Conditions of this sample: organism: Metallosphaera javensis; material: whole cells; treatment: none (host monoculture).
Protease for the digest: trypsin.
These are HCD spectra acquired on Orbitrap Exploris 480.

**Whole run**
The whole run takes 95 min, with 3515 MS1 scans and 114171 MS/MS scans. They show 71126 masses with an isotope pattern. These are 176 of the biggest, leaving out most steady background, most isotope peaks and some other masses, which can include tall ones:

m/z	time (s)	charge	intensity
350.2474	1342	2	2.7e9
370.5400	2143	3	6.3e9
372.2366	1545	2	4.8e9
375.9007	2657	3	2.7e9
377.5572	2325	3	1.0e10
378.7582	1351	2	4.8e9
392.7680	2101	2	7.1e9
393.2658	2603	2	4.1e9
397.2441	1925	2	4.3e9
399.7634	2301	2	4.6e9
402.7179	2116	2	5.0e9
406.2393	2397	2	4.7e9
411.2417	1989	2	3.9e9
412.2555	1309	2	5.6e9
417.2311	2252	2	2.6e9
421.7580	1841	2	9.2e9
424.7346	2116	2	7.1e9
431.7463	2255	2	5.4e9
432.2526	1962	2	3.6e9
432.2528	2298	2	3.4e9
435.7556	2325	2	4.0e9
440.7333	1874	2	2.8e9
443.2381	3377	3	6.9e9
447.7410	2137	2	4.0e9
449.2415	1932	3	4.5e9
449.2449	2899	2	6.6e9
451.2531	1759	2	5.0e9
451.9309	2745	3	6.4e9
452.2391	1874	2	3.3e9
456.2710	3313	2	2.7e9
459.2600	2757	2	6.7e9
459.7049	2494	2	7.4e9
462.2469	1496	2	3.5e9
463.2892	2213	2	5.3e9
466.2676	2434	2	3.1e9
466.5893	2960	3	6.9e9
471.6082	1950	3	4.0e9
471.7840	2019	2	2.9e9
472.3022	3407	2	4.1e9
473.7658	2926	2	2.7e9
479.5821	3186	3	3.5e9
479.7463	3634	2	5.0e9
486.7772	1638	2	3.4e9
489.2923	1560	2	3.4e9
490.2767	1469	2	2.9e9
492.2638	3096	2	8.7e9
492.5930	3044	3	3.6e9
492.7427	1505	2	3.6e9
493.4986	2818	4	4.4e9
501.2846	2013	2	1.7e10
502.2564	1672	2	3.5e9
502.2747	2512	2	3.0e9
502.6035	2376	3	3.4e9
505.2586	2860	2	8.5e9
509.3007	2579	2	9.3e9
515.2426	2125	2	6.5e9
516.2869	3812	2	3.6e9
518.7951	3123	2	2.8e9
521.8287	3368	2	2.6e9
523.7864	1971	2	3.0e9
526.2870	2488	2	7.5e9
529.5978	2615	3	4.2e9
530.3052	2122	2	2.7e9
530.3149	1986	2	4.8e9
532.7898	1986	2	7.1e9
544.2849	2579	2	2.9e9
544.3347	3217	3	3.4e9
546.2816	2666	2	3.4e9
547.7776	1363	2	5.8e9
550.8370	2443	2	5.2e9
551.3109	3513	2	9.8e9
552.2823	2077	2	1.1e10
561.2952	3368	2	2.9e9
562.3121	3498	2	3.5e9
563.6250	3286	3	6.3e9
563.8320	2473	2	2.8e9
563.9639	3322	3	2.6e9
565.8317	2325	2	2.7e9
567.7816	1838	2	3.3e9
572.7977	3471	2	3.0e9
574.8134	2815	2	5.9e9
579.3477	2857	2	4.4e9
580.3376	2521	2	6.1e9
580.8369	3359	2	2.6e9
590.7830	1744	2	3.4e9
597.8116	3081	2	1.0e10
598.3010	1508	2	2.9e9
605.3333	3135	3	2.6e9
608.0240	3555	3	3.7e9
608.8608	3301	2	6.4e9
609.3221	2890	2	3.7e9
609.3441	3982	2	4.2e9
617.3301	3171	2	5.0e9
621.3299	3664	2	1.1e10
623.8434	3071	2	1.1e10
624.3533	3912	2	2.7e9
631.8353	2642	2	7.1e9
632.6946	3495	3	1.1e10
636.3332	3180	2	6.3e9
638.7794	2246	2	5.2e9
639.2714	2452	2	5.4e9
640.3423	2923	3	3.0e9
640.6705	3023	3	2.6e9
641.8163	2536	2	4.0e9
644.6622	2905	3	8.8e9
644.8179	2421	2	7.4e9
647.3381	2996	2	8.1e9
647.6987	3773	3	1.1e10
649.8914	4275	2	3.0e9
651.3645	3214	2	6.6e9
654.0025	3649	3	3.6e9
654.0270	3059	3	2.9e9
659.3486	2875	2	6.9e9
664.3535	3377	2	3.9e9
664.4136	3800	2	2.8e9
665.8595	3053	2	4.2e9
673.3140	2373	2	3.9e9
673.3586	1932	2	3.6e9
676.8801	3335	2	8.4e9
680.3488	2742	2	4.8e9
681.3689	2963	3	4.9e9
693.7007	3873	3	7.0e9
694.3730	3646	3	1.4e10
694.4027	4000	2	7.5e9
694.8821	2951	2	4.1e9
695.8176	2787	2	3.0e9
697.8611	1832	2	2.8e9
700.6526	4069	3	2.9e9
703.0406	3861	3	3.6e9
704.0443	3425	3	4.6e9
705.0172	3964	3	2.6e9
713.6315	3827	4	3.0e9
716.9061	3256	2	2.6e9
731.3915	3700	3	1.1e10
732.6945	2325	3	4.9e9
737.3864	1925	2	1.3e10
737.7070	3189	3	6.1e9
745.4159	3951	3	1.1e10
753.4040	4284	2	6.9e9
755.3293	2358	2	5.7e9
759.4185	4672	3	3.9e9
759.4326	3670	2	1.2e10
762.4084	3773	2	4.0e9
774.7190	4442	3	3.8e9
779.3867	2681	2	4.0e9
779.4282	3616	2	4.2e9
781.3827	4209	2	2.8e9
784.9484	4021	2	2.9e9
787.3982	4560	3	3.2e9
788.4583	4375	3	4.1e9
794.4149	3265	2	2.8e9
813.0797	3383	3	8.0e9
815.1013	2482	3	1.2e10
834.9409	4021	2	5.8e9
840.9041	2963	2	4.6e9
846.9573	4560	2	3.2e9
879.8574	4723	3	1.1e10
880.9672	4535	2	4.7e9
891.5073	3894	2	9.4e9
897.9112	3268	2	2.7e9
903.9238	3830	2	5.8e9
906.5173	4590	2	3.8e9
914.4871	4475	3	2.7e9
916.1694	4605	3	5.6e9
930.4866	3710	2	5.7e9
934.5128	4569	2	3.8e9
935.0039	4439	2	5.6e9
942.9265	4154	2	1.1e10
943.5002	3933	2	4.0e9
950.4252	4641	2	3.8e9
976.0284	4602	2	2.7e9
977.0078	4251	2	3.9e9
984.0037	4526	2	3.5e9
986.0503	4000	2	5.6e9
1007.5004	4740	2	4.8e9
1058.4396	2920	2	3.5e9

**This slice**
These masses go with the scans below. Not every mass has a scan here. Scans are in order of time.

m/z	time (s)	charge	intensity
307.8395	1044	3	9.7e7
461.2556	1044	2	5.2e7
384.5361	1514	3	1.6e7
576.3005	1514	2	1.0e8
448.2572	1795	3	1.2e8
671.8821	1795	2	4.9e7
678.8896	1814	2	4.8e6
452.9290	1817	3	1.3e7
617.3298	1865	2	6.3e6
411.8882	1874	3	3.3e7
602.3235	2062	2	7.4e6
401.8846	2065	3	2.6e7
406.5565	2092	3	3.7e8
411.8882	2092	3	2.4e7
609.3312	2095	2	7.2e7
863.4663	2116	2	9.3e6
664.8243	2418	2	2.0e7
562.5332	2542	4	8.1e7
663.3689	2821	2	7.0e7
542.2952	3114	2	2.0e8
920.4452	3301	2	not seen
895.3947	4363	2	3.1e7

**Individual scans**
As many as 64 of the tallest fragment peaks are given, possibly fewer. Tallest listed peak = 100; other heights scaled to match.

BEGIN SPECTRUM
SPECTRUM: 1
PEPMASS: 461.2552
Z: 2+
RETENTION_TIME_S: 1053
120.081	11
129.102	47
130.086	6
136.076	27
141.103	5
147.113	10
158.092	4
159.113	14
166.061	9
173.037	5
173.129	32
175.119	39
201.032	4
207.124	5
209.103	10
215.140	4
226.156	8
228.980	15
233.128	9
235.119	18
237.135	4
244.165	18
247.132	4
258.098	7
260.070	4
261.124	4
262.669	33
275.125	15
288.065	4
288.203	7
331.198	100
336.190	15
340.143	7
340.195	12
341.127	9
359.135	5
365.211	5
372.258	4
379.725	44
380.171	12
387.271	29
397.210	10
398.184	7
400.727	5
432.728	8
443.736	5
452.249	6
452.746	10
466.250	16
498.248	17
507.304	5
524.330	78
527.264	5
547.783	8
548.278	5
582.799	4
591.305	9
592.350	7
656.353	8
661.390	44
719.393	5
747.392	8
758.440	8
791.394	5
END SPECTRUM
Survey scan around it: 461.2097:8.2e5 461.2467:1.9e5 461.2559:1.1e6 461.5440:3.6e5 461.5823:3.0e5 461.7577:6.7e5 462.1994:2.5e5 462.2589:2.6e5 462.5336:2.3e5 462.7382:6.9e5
Peptide matches:
1. YPHHVIR: fair
2. YPHHVLR: speculative
Ion assignments (top candidate):
331.198	y5++
524.330	y4+
661.390	y5+
379.725	y6++
175.119	y1+
262.669	y4++
387.271	y3+
136.076	imm Y
235.119	int. PH
275.125	int. HH
380.171	b3-H2O+
452.746	precursor-NH3++
233.128	a2+
747.392	b6+
758.440	y6+
398.184	b3+
288.203	y2+
452.249	precursor-H2O++
207.124	int. PH-CO
507.304	y4-NH3+
158.092	y1-NH3+
237.135	int. HV
261.124	b2+
247.132	int. HH-CO

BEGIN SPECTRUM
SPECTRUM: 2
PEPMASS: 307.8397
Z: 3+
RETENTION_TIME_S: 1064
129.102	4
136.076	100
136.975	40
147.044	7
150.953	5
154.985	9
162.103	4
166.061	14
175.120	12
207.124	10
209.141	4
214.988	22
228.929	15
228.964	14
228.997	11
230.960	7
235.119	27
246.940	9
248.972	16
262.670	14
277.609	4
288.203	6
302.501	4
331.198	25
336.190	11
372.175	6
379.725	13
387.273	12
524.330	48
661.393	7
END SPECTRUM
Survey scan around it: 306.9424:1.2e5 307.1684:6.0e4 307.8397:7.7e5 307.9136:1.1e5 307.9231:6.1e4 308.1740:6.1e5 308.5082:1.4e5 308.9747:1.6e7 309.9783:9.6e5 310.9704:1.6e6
Peptide matches:
1. YPHHVIR: fair
2. YPHHVLR: speculative
Ion assignments (top candidate):
136.076	imm Y
524.330	y4+
235.119	int. PH
331.198	y5++
262.670	y4++
379.725	y6++
387.273	y3+
175.120	y1+
207.124	int. PH-CO
661.393	y5+
288.203	y2+

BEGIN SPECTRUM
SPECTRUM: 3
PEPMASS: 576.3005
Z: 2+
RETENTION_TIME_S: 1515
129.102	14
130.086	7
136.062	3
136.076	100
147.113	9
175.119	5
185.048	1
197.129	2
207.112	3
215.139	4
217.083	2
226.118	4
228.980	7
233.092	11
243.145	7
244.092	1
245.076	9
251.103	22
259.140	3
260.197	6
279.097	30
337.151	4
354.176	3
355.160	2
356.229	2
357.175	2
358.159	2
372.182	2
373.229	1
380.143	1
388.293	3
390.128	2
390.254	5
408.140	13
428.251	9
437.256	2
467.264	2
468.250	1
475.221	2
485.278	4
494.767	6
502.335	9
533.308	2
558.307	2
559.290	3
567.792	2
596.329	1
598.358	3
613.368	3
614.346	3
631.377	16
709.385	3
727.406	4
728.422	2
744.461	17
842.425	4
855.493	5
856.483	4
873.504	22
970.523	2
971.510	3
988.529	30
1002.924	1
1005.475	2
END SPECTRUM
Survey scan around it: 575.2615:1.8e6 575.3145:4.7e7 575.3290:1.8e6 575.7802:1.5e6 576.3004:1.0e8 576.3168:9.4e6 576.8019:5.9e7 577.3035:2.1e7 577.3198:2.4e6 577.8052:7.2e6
Peptide matches:
1. YDELENKLK: firm
Ion assignments:
136.076	imm Y
988.529	y8+
279.097	b2+
251.103	a2+
873.504	y7+
744.461	y6+
631.377	y5+
129.102	y1-H2O+
408.140	b3+
147.113	y1+
428.251	y7-H2O++
245.076	int. DE
502.335	y4+
130.086	y1-NH3+
243.145	int. NK
494.767	y8++
260.197	y2+
855.493	y7-H2O+
856.483	y7-NH3+
388.293	y3+
971.510	y8-NH3+
613.368	y5-H2O+
614.346	y5-NH3+
390.128	b3-H2O+
357.175	int. LEN
437.256	y7++
356.229	int. NKL
358.159	int. DEL
970.523	y8-H2O+
567.792	precursor-NH3++
217.083	int. DE-CO
380.143	a3+
244.092	int. EN

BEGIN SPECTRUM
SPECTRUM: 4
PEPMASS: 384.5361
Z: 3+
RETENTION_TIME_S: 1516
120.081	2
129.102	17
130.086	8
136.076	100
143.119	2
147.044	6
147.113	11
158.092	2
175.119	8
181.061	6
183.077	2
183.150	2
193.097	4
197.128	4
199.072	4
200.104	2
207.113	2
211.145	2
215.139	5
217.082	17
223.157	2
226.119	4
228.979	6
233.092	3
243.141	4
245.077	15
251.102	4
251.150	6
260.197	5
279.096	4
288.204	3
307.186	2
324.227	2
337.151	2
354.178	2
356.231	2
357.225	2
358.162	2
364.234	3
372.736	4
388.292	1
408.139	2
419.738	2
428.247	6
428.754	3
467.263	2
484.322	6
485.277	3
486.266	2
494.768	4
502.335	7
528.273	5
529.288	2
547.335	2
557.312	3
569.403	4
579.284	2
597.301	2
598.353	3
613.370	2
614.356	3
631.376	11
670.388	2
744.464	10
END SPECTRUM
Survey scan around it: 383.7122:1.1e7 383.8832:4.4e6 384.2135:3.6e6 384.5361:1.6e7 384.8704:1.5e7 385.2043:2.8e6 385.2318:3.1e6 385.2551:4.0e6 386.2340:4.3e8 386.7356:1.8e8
Same neutral mass as scan 3, at another charge and at about the same time. Shared peaks include that scan's b3+, y1+, y2+, y3+, y4+, y5+, y6+ and y8++.
Peptide matches:
1. YDELENKLK: firm
Ion assignments:
136.076	imm Y
217.082	int. DE-CO
129.102	y1-H2O+
245.077	int. DE
147.113	y1+
631.376	y5+
744.464	y6+
130.086	y1-NH3+
502.335	y4+
484.322	y4-H2O+
428.247	y7-H2O++
260.197	y2+
279.096	b2+
251.102	a2+
372.736	y6++
494.768	y8++
614.356	y5-NH3+
613.370	y5-H2O+
408.139	b3+
307.186	y5-H2O++
356.231	int. NKL
358.162	int. DEL
388.292	y3+

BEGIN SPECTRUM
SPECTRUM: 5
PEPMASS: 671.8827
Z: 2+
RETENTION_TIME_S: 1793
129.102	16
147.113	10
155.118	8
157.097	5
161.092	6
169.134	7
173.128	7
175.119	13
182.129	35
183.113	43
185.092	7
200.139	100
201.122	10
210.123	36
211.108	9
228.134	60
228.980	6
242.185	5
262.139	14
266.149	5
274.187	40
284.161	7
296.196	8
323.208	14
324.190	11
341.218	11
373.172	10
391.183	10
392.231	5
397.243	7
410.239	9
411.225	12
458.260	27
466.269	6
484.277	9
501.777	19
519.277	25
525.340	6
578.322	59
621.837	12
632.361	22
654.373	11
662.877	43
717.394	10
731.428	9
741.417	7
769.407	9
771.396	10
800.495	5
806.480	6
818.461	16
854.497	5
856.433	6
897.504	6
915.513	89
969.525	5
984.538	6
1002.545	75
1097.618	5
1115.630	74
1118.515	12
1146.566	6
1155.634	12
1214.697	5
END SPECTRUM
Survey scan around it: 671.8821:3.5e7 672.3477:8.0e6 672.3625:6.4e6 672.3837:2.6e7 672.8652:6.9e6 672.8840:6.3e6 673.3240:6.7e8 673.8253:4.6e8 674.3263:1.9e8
Peptide matches:
1. QVISPSVLKEDK: firm
Ion assignments:
200.139	a2+
915.513	y8+
1002.545	y9+
1115.630	y10+
228.134	b2+
662.877	precursor-H2O++
183.113	int. IS-H2O
210.123	b2-H2O+
458.260	y8++
519.277	y4+
632.361	y5+
501.777	y9++
818.461	y7+
129.102	y1-H2O+
262.139	y2+
323.208	b3-H2O+
411.225	b4-NH3+
324.190	b3-NH3+
341.218	b3+
373.172	y3-H2O+
201.122	int. IS
391.183	y3+
147.113	y1+
410.239	b4-H2O+
211.108	b2-NH3+
731.428	y6+
173.128	int. IS-CO
284.161	int. PSV
185.092	int. SP
397.243	int. VISP
525.340	int. PSVLK
897.504	y8-H2O+
984.538	y9-H2O+
806.480	b8-H2O+
157.097	int. SP-CO
1097.618	y10-H2O+
266.149	int. PSV-H2O
242.185	int. LK
1214.697	y11+

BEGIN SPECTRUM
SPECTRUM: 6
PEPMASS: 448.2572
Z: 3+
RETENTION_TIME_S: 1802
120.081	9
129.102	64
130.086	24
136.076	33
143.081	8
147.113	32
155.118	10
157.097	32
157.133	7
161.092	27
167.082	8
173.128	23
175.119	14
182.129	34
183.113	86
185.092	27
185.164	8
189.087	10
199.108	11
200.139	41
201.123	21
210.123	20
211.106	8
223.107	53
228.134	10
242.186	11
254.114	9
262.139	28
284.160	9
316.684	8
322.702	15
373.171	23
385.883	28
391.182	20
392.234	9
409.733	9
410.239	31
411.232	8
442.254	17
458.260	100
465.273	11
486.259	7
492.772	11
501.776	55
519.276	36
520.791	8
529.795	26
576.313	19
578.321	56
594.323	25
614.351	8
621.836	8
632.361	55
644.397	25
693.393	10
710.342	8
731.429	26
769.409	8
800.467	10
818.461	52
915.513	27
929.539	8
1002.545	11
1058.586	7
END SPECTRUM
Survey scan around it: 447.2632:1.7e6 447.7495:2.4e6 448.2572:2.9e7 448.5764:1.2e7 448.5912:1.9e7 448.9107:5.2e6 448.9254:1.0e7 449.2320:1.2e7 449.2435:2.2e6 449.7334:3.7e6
The same neutral mass as scan 5, in a different charge state and at about the same time. Recurring here: scan 5's y4+, y5+, y6+, y7+, y8+, y8++, y9+ and y9++.
Peptide matches:
1. QVISPSVLKEDK: firm
Ion assignments:
458.260	y8++
183.113	int. IS-H2O
129.102	y1-H2O+
501.776	y9++
632.361	y5+
818.461	y7+
200.139	a2+
519.276	y4+
157.097	int. SP-CO
147.113	y1+
410.239	b4-H2O+
262.139	y2+
915.513	y8+
185.092	int. SP
731.429	y6+
594.323	b6-H2O+
130.086	y1-NH3+
173.128	int. IS-CO
373.171	y3-H2O+
201.123	int. IS
391.182	y3+
210.123	b2-H2O+
442.254	precursor-H2O+++
1002.545	y9+
492.772	y9-H2O++
242.186	int. LK
693.393	b7-H2O+
228.134	b2+
409.733	y7++
284.160	int. PSV
316.684	y5++
614.351	y5-H2O+
167.082	int. SP-H2O
211.106	b2-NH3+

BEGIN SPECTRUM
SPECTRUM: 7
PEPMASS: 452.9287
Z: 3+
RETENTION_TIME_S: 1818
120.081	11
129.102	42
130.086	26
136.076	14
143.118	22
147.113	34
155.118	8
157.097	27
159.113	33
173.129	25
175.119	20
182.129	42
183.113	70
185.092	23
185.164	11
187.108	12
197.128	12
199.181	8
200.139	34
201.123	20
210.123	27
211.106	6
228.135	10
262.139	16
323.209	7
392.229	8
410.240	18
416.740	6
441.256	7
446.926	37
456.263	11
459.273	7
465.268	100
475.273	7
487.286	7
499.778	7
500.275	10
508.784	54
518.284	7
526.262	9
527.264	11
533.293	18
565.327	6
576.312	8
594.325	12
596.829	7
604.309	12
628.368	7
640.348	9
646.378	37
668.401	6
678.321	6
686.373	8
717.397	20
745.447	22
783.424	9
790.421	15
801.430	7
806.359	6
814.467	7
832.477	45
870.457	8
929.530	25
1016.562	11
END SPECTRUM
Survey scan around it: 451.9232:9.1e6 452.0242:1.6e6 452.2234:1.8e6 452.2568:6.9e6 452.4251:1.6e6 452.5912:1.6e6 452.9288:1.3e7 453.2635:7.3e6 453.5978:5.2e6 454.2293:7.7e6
Compared with scan 5, the neutral mass is about 14.01 Da heavier. The peaks in common include scan 5's b2+, y1+ and y2+. Moved by the same mass: that scan's y4+ to 533.293, y5+ to 646.378, y6+ to 745.447, y7+ to 832.477, y8+ to 929.530.
Peptide matches:
1. QVISPSVLK(me)EDK: fair
2. QVISPSVLKE(me)DK: speculative
Ion assignments (top candidate):
465.268	y8++
183.113	int. IS-H2O
508.784	y9++
832.477	y7+
129.102	y1-H2O+
646.378	y5+
446.926	precursor-H2O+++
200.139	a2+
147.113	y1+
159.113	int. SV-CO
157.097	int. SP-CO
210.123	b2-H2O+
130.086	y1-NH3+
173.129	int. IS-CO
929.530	y8+
185.092	int. SP
745.447	y6+
201.123	int. IS
410.240	b4-H2O+
533.293	y4+
262.139	y2+
594.325	b6-H2O+
187.108	int. SV
456.263	y8-H2O++
1016.562	y9+
228.135	b2+
500.275	y9-NH3++
323.209	b3-H2O+
814.467	y7-H2O+
499.778	y9-H2O++
628.368	y5-H2O+
596.829	b11-H2O++
668.401	int. PSVLK(me)E
416.740	y7++
565.327	y10++
211.106	b2-NH3+

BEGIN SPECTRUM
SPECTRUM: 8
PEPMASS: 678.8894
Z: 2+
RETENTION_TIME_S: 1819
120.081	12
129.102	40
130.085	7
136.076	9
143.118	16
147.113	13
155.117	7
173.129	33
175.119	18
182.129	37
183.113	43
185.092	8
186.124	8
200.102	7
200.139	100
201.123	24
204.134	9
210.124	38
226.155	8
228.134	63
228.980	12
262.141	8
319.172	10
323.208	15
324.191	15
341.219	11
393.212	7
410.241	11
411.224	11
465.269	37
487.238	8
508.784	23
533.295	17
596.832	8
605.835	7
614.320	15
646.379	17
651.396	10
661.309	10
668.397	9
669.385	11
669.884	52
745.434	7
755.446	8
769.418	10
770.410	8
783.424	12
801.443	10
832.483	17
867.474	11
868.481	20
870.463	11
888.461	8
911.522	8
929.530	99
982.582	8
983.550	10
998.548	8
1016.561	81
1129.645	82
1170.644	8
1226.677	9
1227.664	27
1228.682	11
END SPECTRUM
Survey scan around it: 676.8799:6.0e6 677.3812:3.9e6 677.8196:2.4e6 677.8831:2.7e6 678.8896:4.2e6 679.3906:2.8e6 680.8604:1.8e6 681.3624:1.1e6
Against scan 5, the neutral mass is about 14.01 Da heavier. Recurring here: that scan's b2+, b3+, y1+ and y2+. Shifted by that mass, divided by the ion's charge: that scan's y4+ to 533.295, y5+ to 646.379, y7+ to 832.483, y8+ to 929.530, y8++ to 465.269.
Peptide matches:
1. QVISPSVLK(me)EDK: fair
2. QVISPSVLKE(me)DK: speculative
Ion assignments (top candidate):
200.139	a2+
929.530	y8+
1129.645	y10+
1016.561	y9+
228.134	b2+
669.884	precursor-H2O++
183.113	int. IS-H2O
129.102	y1-H2O+
210.124	b2-H2O+
465.269	y8++
173.129	int. IS-CO
201.123	int. IS
508.784	y9++
646.379	y5+
832.483	y7+
533.295	y4+
323.208	b3-H2O+
324.191	b3-NH3+
147.113	y1+
411.224	b4-NH3+
410.241	b4-H2O+
341.219	b3+
668.397	int. PSVLK(me)E
998.548	y9-H2O+
185.092	int. SP
262.141	y2+
911.522	y8-H2O+
596.832	b11-H2O++
605.835	b11++
130.085	y1-NH3+

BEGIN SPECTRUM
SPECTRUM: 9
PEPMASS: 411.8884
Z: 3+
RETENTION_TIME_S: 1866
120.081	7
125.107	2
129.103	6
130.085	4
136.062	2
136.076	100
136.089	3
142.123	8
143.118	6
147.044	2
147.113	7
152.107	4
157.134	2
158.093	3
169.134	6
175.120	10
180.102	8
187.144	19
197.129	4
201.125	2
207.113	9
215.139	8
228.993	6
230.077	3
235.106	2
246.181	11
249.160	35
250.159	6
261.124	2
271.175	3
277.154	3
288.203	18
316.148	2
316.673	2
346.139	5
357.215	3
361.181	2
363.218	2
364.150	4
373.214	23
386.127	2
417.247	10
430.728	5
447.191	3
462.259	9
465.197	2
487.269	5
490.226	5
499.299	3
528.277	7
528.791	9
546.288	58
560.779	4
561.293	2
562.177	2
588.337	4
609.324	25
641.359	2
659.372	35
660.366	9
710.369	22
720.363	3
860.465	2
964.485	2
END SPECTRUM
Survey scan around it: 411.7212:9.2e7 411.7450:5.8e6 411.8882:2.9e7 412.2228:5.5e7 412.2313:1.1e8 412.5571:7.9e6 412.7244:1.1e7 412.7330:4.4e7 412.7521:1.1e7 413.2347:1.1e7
Peptide matches:
1. LM(ox)LDLK(me)EGER: tentative
Ion assignments:
373.214	y6++
175.120	y1+
528.791	y9-CH4SO++
487.269	y8++
430.728	y7++
490.226	y4+
560.779	y9++
197.129	b2-CH4SO+
158.093	y1-NH3+
316.673	y5++
361.181	y3+
261.124	b2+

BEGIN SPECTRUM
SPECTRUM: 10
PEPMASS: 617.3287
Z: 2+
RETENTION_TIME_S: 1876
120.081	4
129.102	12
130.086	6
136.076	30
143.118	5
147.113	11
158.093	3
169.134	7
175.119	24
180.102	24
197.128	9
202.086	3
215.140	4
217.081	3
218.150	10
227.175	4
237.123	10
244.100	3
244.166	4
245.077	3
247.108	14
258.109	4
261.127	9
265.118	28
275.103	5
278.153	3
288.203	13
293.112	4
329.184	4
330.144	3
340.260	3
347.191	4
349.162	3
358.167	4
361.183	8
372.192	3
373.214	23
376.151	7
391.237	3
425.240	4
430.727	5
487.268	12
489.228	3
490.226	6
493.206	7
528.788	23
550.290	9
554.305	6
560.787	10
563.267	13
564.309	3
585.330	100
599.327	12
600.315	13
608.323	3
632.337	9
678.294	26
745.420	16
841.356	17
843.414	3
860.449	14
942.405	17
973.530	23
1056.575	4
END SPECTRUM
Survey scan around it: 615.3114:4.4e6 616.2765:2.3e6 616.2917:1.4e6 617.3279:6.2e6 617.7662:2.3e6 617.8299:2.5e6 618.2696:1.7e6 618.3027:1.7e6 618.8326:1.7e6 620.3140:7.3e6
Peptide matches:
1. LM(ox)LDLK(me)EGER: good
Ion assignments:
585.330	precursor-CH4SO++
175.119	y1+
973.530	y8+
528.788	y9-CH4SO++
373.214	y6++
745.420	y6+
860.449	y7+
487.268	y8++
560.787	y9++
197.128	b2-CH4SO+
632.337	y5+
261.127	b2+
361.183	y3+
376.151	int. M(ox)LD
490.226	y4+
430.727	y7++
329.184	int. K(me)EG
425.240	b4-CH4SO+
1056.575	y9-CH4SO+
158.093	y1-NH3+
608.323	precursor-H2O++
843.414	y7-NH3+

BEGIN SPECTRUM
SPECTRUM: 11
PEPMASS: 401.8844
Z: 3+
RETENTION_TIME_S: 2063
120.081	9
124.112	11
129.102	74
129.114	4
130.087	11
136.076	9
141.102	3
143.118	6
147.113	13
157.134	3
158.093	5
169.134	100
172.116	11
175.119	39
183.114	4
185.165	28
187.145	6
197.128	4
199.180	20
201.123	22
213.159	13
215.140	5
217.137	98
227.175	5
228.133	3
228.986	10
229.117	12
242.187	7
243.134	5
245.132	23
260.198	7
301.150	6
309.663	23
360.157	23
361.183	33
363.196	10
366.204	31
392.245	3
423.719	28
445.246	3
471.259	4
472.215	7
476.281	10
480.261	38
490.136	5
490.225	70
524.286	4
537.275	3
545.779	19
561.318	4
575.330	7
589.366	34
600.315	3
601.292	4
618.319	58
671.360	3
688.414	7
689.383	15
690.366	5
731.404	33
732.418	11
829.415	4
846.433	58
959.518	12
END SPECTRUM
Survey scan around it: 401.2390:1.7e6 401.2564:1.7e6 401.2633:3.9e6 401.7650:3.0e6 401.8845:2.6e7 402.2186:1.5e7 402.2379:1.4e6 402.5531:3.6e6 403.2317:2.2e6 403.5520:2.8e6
Relative to scan 10, this peptide measures about 30.01 Da lighter. Recurring here: scan 10's y1+, y3+ and y4+. Moved by the same mass, divided by the ion's charge: that scan's y9++ to 545.779.
Peptide matches:
1. LMLDLKEGER: firm
Ion assignments:
217.137	a2+
490.225	y4+
846.433	y7+
618.319	y5+
175.119	y1+
480.261	y8++
361.183	y3+
731.404	y6+
366.204	y6++
423.719	y7++
309.663	y5++
245.132	b2+
360.157	int. MLD
201.123	int. LD-CO
545.779	y9++
229.117	int. LD
959.518	y8+
242.187	int. LK
472.215	y4-H2O+
301.150	y5-NH3++
158.093	y1-NH3+
601.292	y5-NH3+
471.259	y8-H2O++
129.114	imm R
600.315	y5-H2O+

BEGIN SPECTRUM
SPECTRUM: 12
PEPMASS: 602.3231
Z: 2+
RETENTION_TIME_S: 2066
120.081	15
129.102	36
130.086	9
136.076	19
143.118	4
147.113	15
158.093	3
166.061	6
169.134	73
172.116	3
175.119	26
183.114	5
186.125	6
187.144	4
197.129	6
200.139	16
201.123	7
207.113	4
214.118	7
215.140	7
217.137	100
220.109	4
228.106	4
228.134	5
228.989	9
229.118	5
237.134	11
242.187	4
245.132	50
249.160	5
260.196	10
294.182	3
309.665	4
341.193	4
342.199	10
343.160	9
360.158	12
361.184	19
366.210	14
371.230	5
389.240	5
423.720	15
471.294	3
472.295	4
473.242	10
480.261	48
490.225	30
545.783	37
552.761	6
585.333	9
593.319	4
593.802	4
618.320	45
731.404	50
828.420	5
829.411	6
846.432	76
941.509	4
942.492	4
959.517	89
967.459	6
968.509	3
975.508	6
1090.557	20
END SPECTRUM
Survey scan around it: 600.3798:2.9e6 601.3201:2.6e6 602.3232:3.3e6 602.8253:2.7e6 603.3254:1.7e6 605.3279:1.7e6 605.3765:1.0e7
Same neutral mass as scan 11, at another charge and at about the same time. Recurring here: that scan's y5++, y6+, y6++, y7+, y7++, y8+, y8++ and y9++.
Peptide matches:
1. LMLDLKEGER: firm
Ion assignments:
217.137	a2+
959.517	y8+
846.432	y7+
245.132	b2+
731.404	y6+
480.261	y8++
618.320	y5+
545.783	y9++
490.225	y4+
175.119	y1+
1090.557	y9+
361.184	y3+
423.720	y7++
366.210	y6++
360.158	int. MLD
473.242	b4+
201.123	int. LD-CO
829.411	y7-NH3+
229.118	int. LD
828.420	y7-H2O+
371.230	int. LKE
942.492	y8-NH3+
309.665	y5++
242.187	int. LK
941.509	y8-H2O+
593.319	precursor-H2O++
158.093	y1-NH3+

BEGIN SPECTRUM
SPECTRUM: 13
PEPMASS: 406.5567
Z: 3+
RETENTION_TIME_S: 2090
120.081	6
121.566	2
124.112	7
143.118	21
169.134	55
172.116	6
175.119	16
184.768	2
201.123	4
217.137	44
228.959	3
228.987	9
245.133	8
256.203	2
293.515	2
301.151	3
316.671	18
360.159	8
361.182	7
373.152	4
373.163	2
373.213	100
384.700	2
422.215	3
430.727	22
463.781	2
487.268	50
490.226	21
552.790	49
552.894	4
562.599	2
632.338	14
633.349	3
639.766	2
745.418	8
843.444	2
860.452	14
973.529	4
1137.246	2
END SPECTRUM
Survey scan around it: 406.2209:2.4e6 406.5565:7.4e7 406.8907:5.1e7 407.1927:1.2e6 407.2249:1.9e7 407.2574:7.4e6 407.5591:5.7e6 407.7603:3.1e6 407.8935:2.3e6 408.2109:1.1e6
Against scan 12, the neutral mass is about 14.02 Da heavier. Shared peaks include that scan's b2+, y1+, y3+ and y4+. Moved by the same mass, divided by the ion's charge: that scan's y5+ to 632.338, y5++ to 316.671, y6+ to 745.418, y6++ to 373.213, y7+ to 860.452.
Peptide matches:
1. LMLDLK(me)EGER: good
Ion assignments:
373.213	y6++
487.268	y8++
552.790	y9++
217.137	a2+
430.727	y7++
490.226	y4+
316.671	y5++
175.119	y1+
632.338	y5+
860.452	y7+
745.418	y6+
360.159	int. MLD
245.133	b2+
361.182	y3+
973.529	y8+
422.215	y7-NH3++
256.203	int. LK(me)

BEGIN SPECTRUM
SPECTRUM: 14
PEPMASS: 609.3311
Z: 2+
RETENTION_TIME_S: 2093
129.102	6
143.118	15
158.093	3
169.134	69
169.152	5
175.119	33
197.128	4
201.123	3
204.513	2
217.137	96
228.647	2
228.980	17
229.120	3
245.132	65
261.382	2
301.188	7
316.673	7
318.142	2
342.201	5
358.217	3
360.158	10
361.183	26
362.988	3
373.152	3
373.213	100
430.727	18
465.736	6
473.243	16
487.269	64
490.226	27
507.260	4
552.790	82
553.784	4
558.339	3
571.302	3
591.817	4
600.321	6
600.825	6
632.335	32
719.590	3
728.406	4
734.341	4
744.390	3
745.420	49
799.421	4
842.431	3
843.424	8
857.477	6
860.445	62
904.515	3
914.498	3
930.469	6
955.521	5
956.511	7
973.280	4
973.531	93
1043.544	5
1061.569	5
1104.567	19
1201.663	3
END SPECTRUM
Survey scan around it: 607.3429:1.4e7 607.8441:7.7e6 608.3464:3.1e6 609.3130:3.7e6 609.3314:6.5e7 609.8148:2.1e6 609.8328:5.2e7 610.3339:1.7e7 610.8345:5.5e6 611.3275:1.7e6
Same neutral mass as scan 13, in a different charge state and at about the same time. Shared peaks include scan 13's y5++, y6+, y6++, y7+, y7++, y8+, y8++ and y9++.
Peptide matches:
1. LMLDLK(me)EGER: good
Ion assignments:
373.213	y6++
217.137	a2+
973.531	y8+
552.790	y9++
245.132	b2+
487.269	y8++
860.445	y7+
745.420	y6+
175.119	y1+
632.335	y5+
490.226	y4+
361.183	y3+
1104.567	y9+
430.727	y7++
473.243	b4+
360.158	int. MLD
843.424	y7-NH3+
956.511	y8-NH3+
316.673	y5++
600.825	precursor-H2O++ iso1
857.477	b7+
600.321	precursor-H2O++
1043.544	b9+
955.521	y8-H2O+
342.201	int. LDL
358.217	b3+
229.120	int. LD
842.431	y7-H2O+
158.093	y1-NH3+
201.123	int. LD-CO
914.498	b8+

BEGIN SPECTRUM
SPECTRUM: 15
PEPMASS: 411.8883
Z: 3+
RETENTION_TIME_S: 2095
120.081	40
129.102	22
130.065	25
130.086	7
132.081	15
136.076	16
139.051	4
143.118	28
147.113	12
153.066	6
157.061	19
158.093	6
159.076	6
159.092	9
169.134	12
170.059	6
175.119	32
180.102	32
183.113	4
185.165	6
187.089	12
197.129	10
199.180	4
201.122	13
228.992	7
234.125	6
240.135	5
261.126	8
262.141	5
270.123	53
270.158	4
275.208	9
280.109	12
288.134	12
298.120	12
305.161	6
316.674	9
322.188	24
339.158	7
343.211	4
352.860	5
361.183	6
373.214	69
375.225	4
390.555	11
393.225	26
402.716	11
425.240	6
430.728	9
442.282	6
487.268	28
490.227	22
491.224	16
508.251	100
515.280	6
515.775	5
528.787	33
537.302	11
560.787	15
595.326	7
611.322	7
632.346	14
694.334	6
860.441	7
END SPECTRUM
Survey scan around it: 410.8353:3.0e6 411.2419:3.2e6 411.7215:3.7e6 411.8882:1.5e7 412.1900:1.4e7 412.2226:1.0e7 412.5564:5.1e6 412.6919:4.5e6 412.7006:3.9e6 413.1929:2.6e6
The same neutral mass as scan 10, at another charge, but 4 min later. Shared peaks include scan 10's y1+, y3+, y4+, y6++, y7+, y7++, y8++ and y9++.
Peptide matches:
1. LM(ox)LDLK(me)EGER: good
Ion assignments:
373.214	y6++
528.787	y9-CH4SO++
175.119	y1+
487.268	y8++
490.227	y4+
560.787	y9++
390.555	precursor-CH4SO+++
197.129	b2-CH4SO+
316.674	y5++
430.728	y7++
261.126	b2+
860.441	y7+
158.093	y1-NH3+
361.183	y3+
425.240	b4-CH4SO+

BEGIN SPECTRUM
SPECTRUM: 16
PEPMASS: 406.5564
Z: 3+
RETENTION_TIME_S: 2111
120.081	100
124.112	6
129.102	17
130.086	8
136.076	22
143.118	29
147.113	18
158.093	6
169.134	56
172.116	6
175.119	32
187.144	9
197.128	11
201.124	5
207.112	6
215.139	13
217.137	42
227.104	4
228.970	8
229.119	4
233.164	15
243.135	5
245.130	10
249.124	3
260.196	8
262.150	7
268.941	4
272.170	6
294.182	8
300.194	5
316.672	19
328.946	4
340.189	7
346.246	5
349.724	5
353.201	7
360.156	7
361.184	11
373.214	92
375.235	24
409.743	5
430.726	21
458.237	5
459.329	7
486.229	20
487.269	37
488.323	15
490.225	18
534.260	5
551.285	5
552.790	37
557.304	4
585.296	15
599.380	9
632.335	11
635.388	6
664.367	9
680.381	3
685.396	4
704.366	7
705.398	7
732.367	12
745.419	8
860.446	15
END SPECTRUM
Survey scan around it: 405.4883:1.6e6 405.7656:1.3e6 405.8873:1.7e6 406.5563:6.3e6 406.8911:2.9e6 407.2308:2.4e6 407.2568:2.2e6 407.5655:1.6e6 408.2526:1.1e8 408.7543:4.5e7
The same neutral mass as scan 14, at another charge and at about the same time. The peaks in common include scan 14's y5+, y5++, y6+, y6++, y7+, y7++, y8++ and y9++.
Peptide matches:
1. LMLDLK(me)EGER: good
2. LMLDLKE(me)GER: speculative
Ion assignments (top candidate):
373.214	y6++
217.137	a2+
552.790	y9++
487.269	y8++
175.119	y1+
430.726	y7++
316.672	y5++
490.225	y4+
860.446	y7+
632.335	y5+
361.184	y3+
245.130	b2+
745.419	y6+
360.156	int. MLD
158.093	y1-NH3+

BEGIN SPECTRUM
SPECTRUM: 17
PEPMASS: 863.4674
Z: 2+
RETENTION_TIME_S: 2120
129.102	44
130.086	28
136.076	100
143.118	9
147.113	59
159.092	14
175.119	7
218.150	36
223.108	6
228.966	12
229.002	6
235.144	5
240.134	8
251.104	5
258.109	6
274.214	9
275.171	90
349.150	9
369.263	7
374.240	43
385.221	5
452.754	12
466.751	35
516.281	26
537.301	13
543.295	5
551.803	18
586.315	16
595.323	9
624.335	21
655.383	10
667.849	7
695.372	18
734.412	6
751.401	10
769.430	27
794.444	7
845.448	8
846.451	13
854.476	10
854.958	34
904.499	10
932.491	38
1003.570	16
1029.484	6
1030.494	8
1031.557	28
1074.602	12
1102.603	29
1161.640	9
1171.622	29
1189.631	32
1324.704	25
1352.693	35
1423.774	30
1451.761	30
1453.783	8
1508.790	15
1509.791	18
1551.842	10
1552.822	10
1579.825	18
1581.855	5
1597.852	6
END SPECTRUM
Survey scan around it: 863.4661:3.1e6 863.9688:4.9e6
Peptide matches:
1. R(me)VVASQNYVASYVGAK: good
Ion assignments:
136.076	imm Y
275.171	y3+
147.113	y1+
129.102	y1-H2O+
374.240	y4+
932.491	b8+
218.150	y2+
1352.693	b12+
466.751	b8++
854.958	precursor-NH3++
1189.631	b11+
1423.774	a13+
1451.761	b13+
1171.622	b11-H2O+
1102.603	b10+
130.086	y1-NH3+
1031.557	b9+
769.430	b7+
516.281	b9++
1324.704	a12+
624.335	y6+
695.372	y7+
1579.825	b15+
551.803	b10++
1509.791	b14+ iso1
586.315	b11-H2O++
1003.570	a9+
1508.790	b14+
537.301	y5+
1074.602	a10+
904.499	a8+
655.383	b6+
595.323	b11++
1161.640	a11+
369.263	b3+
794.444	y8+
667.849	b12-H2O++
223.108	int. SY-CO
543.295	b10-NH3++
251.104	int. SY

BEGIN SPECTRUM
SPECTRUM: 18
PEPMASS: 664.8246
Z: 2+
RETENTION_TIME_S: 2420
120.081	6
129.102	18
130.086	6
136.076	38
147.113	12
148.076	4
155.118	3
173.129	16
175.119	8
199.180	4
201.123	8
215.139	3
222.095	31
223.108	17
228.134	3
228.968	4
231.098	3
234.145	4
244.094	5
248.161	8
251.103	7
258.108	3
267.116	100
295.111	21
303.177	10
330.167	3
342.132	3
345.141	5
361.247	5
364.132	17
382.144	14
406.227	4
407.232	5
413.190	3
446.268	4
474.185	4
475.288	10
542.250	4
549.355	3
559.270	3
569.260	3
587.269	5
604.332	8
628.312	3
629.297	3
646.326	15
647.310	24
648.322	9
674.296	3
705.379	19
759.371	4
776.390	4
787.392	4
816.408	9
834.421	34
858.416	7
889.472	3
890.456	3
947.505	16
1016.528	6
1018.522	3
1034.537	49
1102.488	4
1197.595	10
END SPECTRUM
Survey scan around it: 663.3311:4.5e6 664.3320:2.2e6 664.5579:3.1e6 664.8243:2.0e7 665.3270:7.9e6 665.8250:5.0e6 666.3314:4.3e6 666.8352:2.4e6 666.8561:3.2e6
Peptide matches:
1. MYSIETENLTK: firm
Ion assignments:
267.116	a2+
1034.537	y9+
136.076	imm Y
834.421	y7+
295.111	b2+
705.379	y6+
129.102	y1-H2O+
364.132	b3-H2O+
223.108	int. YS-CO
947.505	y8+
173.129	int. SI-CO
382.144	b3+
147.113	y1+
475.288	y4+
1197.595	y10+
816.408	y7-H2O+
201.123	int. SI
248.161	y2+
604.332	y5+
251.103	int. YS
130.086	y1-NH3+
1016.528	y9-H2O+
345.141	int. TEN
361.247	y3+
244.094	int. EN
474.185	int. ETEN
330.167	int. SIE
231.098	int. ET
228.134	int. NL
215.139	int. LT

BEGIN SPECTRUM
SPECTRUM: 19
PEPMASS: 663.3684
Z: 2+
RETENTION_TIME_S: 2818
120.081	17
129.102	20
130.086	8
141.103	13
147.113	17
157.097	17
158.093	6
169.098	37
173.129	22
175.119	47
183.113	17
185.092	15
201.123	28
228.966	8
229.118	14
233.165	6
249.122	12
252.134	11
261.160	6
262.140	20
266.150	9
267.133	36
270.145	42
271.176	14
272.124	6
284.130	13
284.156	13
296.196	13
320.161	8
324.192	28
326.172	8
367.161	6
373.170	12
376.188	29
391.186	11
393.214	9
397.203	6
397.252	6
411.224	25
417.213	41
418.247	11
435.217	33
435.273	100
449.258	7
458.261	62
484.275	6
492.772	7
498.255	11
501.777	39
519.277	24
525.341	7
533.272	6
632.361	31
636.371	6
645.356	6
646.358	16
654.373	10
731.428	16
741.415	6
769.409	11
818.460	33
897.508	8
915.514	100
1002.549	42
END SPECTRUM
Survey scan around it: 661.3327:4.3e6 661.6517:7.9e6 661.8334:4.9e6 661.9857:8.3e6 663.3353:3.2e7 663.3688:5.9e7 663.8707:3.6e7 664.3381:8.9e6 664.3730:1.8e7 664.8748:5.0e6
Compared with scan 6, the neutral mass is about 17.03 Da lighter. Shared peaks include that scan's y4+, y5+, y6+, y7+, y8+, y8++, y9+ and y9++.
Peptide matches:
1. (pyro)-QVISPSVLKEDK: firm
Ion assignments:
915.514	y8+
458.261	y8++
1002.549	y9+
501.777	y9++
818.460	y7+
632.361	y5+
201.123	int. IS
324.192	b3+
411.224	b4+
519.277	y4+
173.129	int. IS-CO
129.102	y1-H2O+
262.140	y2+
147.113	y1+
183.113	a2+
157.097	int. SP-CO
731.428	y6+
185.092	int. SP
296.196	a3+
373.170	y3-H2O+
391.186	y3+
393.214	b4-H2O+
130.086	y1-NH3+
897.508	y8-H2O+
525.341	int. PSVLK
449.258	y8-H2O++
492.772	y9-H2O++
272.124	int. SPS

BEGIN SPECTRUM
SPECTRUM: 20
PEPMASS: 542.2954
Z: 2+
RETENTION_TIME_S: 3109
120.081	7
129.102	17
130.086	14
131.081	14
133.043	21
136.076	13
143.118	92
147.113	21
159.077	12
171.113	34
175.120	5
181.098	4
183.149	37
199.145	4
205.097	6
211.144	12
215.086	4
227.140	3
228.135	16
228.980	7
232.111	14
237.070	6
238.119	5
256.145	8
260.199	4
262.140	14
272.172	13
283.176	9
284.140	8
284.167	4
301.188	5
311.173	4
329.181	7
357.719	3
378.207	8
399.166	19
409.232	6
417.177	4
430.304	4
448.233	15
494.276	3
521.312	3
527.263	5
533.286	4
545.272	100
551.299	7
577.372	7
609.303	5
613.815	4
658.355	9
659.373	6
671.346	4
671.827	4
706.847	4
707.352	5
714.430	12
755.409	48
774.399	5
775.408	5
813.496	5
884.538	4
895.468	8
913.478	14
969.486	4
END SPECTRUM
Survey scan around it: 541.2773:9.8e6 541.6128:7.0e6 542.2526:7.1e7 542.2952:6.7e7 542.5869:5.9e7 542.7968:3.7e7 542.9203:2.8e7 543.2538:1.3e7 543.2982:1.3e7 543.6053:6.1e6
Peptide matches:
1. GLGTPLPWDK: firm
Ion assignments:
545.272	y4+
143.118	a2+
755.409	y6+
183.149	int. PL-CO
171.113	b2+
147.113	y1+
399.166	int. PWD
129.102	y1-H2O+
228.135	b3+
448.233	y8-H2O++
913.478	y8+
262.140	y2+
131.081	int. GT-CO
130.086	y1-NH3+
211.144	int. PL
159.077	int. GT
658.355	y5+
284.140	int. PW
895.468	y8-H2O+
256.145	int. PW-CO
378.207	y6++
329.181	b4+
527.263	y4-H2O+
609.303	int. PLPWD
301.188	a4+
311.173	b4-H2O+
533.286	precursor-H2O++
494.276	int. PLPW
521.312	b6-H2O+

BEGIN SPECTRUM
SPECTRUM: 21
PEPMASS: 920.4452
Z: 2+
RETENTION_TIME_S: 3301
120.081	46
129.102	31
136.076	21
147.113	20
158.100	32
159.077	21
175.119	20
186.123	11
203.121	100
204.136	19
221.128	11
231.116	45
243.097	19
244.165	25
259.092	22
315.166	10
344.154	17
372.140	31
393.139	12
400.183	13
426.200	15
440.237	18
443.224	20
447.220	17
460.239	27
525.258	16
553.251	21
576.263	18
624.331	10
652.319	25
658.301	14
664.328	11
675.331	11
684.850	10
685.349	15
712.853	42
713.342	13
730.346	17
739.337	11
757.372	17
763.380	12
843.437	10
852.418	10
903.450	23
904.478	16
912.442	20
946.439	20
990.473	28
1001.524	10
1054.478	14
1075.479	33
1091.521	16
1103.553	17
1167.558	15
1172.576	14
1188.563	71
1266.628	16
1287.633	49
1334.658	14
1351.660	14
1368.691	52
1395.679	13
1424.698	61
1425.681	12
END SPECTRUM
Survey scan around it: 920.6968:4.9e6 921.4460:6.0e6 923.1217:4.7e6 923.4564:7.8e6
Peptide matches:
1. GWTAHVIEYVEDQHR: firm
Ion assignments:
1188.563	y9+
1424.698	y11+
1287.633	y10+
712.853	y11++
1075.479	y8+
652.319	b6+
136.076	imm Y
553.251	b5+
175.119	y1+
946.439	y7+
440.237	y3+
525.258	a5+

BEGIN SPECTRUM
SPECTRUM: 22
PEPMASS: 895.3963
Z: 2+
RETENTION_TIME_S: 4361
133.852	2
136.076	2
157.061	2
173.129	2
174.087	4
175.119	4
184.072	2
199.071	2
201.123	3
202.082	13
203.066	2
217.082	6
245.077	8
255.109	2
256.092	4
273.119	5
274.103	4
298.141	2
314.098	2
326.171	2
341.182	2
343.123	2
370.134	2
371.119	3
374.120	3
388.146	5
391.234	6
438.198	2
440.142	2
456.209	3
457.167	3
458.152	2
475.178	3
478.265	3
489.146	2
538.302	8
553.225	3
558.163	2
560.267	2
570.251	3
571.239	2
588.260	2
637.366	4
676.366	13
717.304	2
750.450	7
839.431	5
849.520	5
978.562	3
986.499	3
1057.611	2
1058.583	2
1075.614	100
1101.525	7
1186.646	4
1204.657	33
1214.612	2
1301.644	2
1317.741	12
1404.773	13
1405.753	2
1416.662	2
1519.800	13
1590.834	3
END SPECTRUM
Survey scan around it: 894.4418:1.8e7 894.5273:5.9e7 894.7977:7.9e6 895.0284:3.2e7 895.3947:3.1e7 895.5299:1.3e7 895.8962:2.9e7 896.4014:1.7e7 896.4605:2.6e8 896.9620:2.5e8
Peptide matches:
1. DEEDSIDFYPTSPFK: firm
Ion assignments:
676.366	y6+
245.077	b2+
1101.525	y9+
391.234	y3+
217.082	a2+
839.431	y7+
986.499	y8+
478.265	y4+
374.120	b3+
136.076	imm Y
1214.612	y10+
489.146	b4+
558.163	b5-H2O+
1301.644	y11+
1416.662	y12+

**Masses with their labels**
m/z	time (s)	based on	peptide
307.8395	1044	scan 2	YPHHVIR (I or L uncertain)
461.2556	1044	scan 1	YPHHVIR (I or L uncertain)
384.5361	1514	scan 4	YDELENKLK
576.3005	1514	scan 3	YDELENKLK
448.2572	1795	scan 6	QVISPSVLKEDK
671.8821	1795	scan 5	QVISPSVLKEDK
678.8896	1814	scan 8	QVISPSVLK(me)EDK (site uncertain)
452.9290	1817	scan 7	QVISPSVLK(me)EDK (site uncertain)
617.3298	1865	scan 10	LM(ox)LDLK(me)EGER
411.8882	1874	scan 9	LM(ox)LDLK(me)EGER (only a guess)
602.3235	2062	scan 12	LMLDLKEGER
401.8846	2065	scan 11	LMLDLKEGER
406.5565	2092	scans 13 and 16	LMLDLK(me)EGER
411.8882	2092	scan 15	LM(ox)LDLK(me)EGER
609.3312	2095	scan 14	LMLDLK(me)EGER
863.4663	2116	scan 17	R(me)VVASQNYVASYVGAK
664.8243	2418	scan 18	MYSIETENLTK
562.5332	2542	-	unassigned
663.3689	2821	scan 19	(pyro)-QVISPSVLKEDK
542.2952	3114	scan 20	GLGTPLPWDK
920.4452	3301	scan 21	GWTAHVIEYVEDQHR
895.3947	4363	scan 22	DEEDSIDFYPTSPFK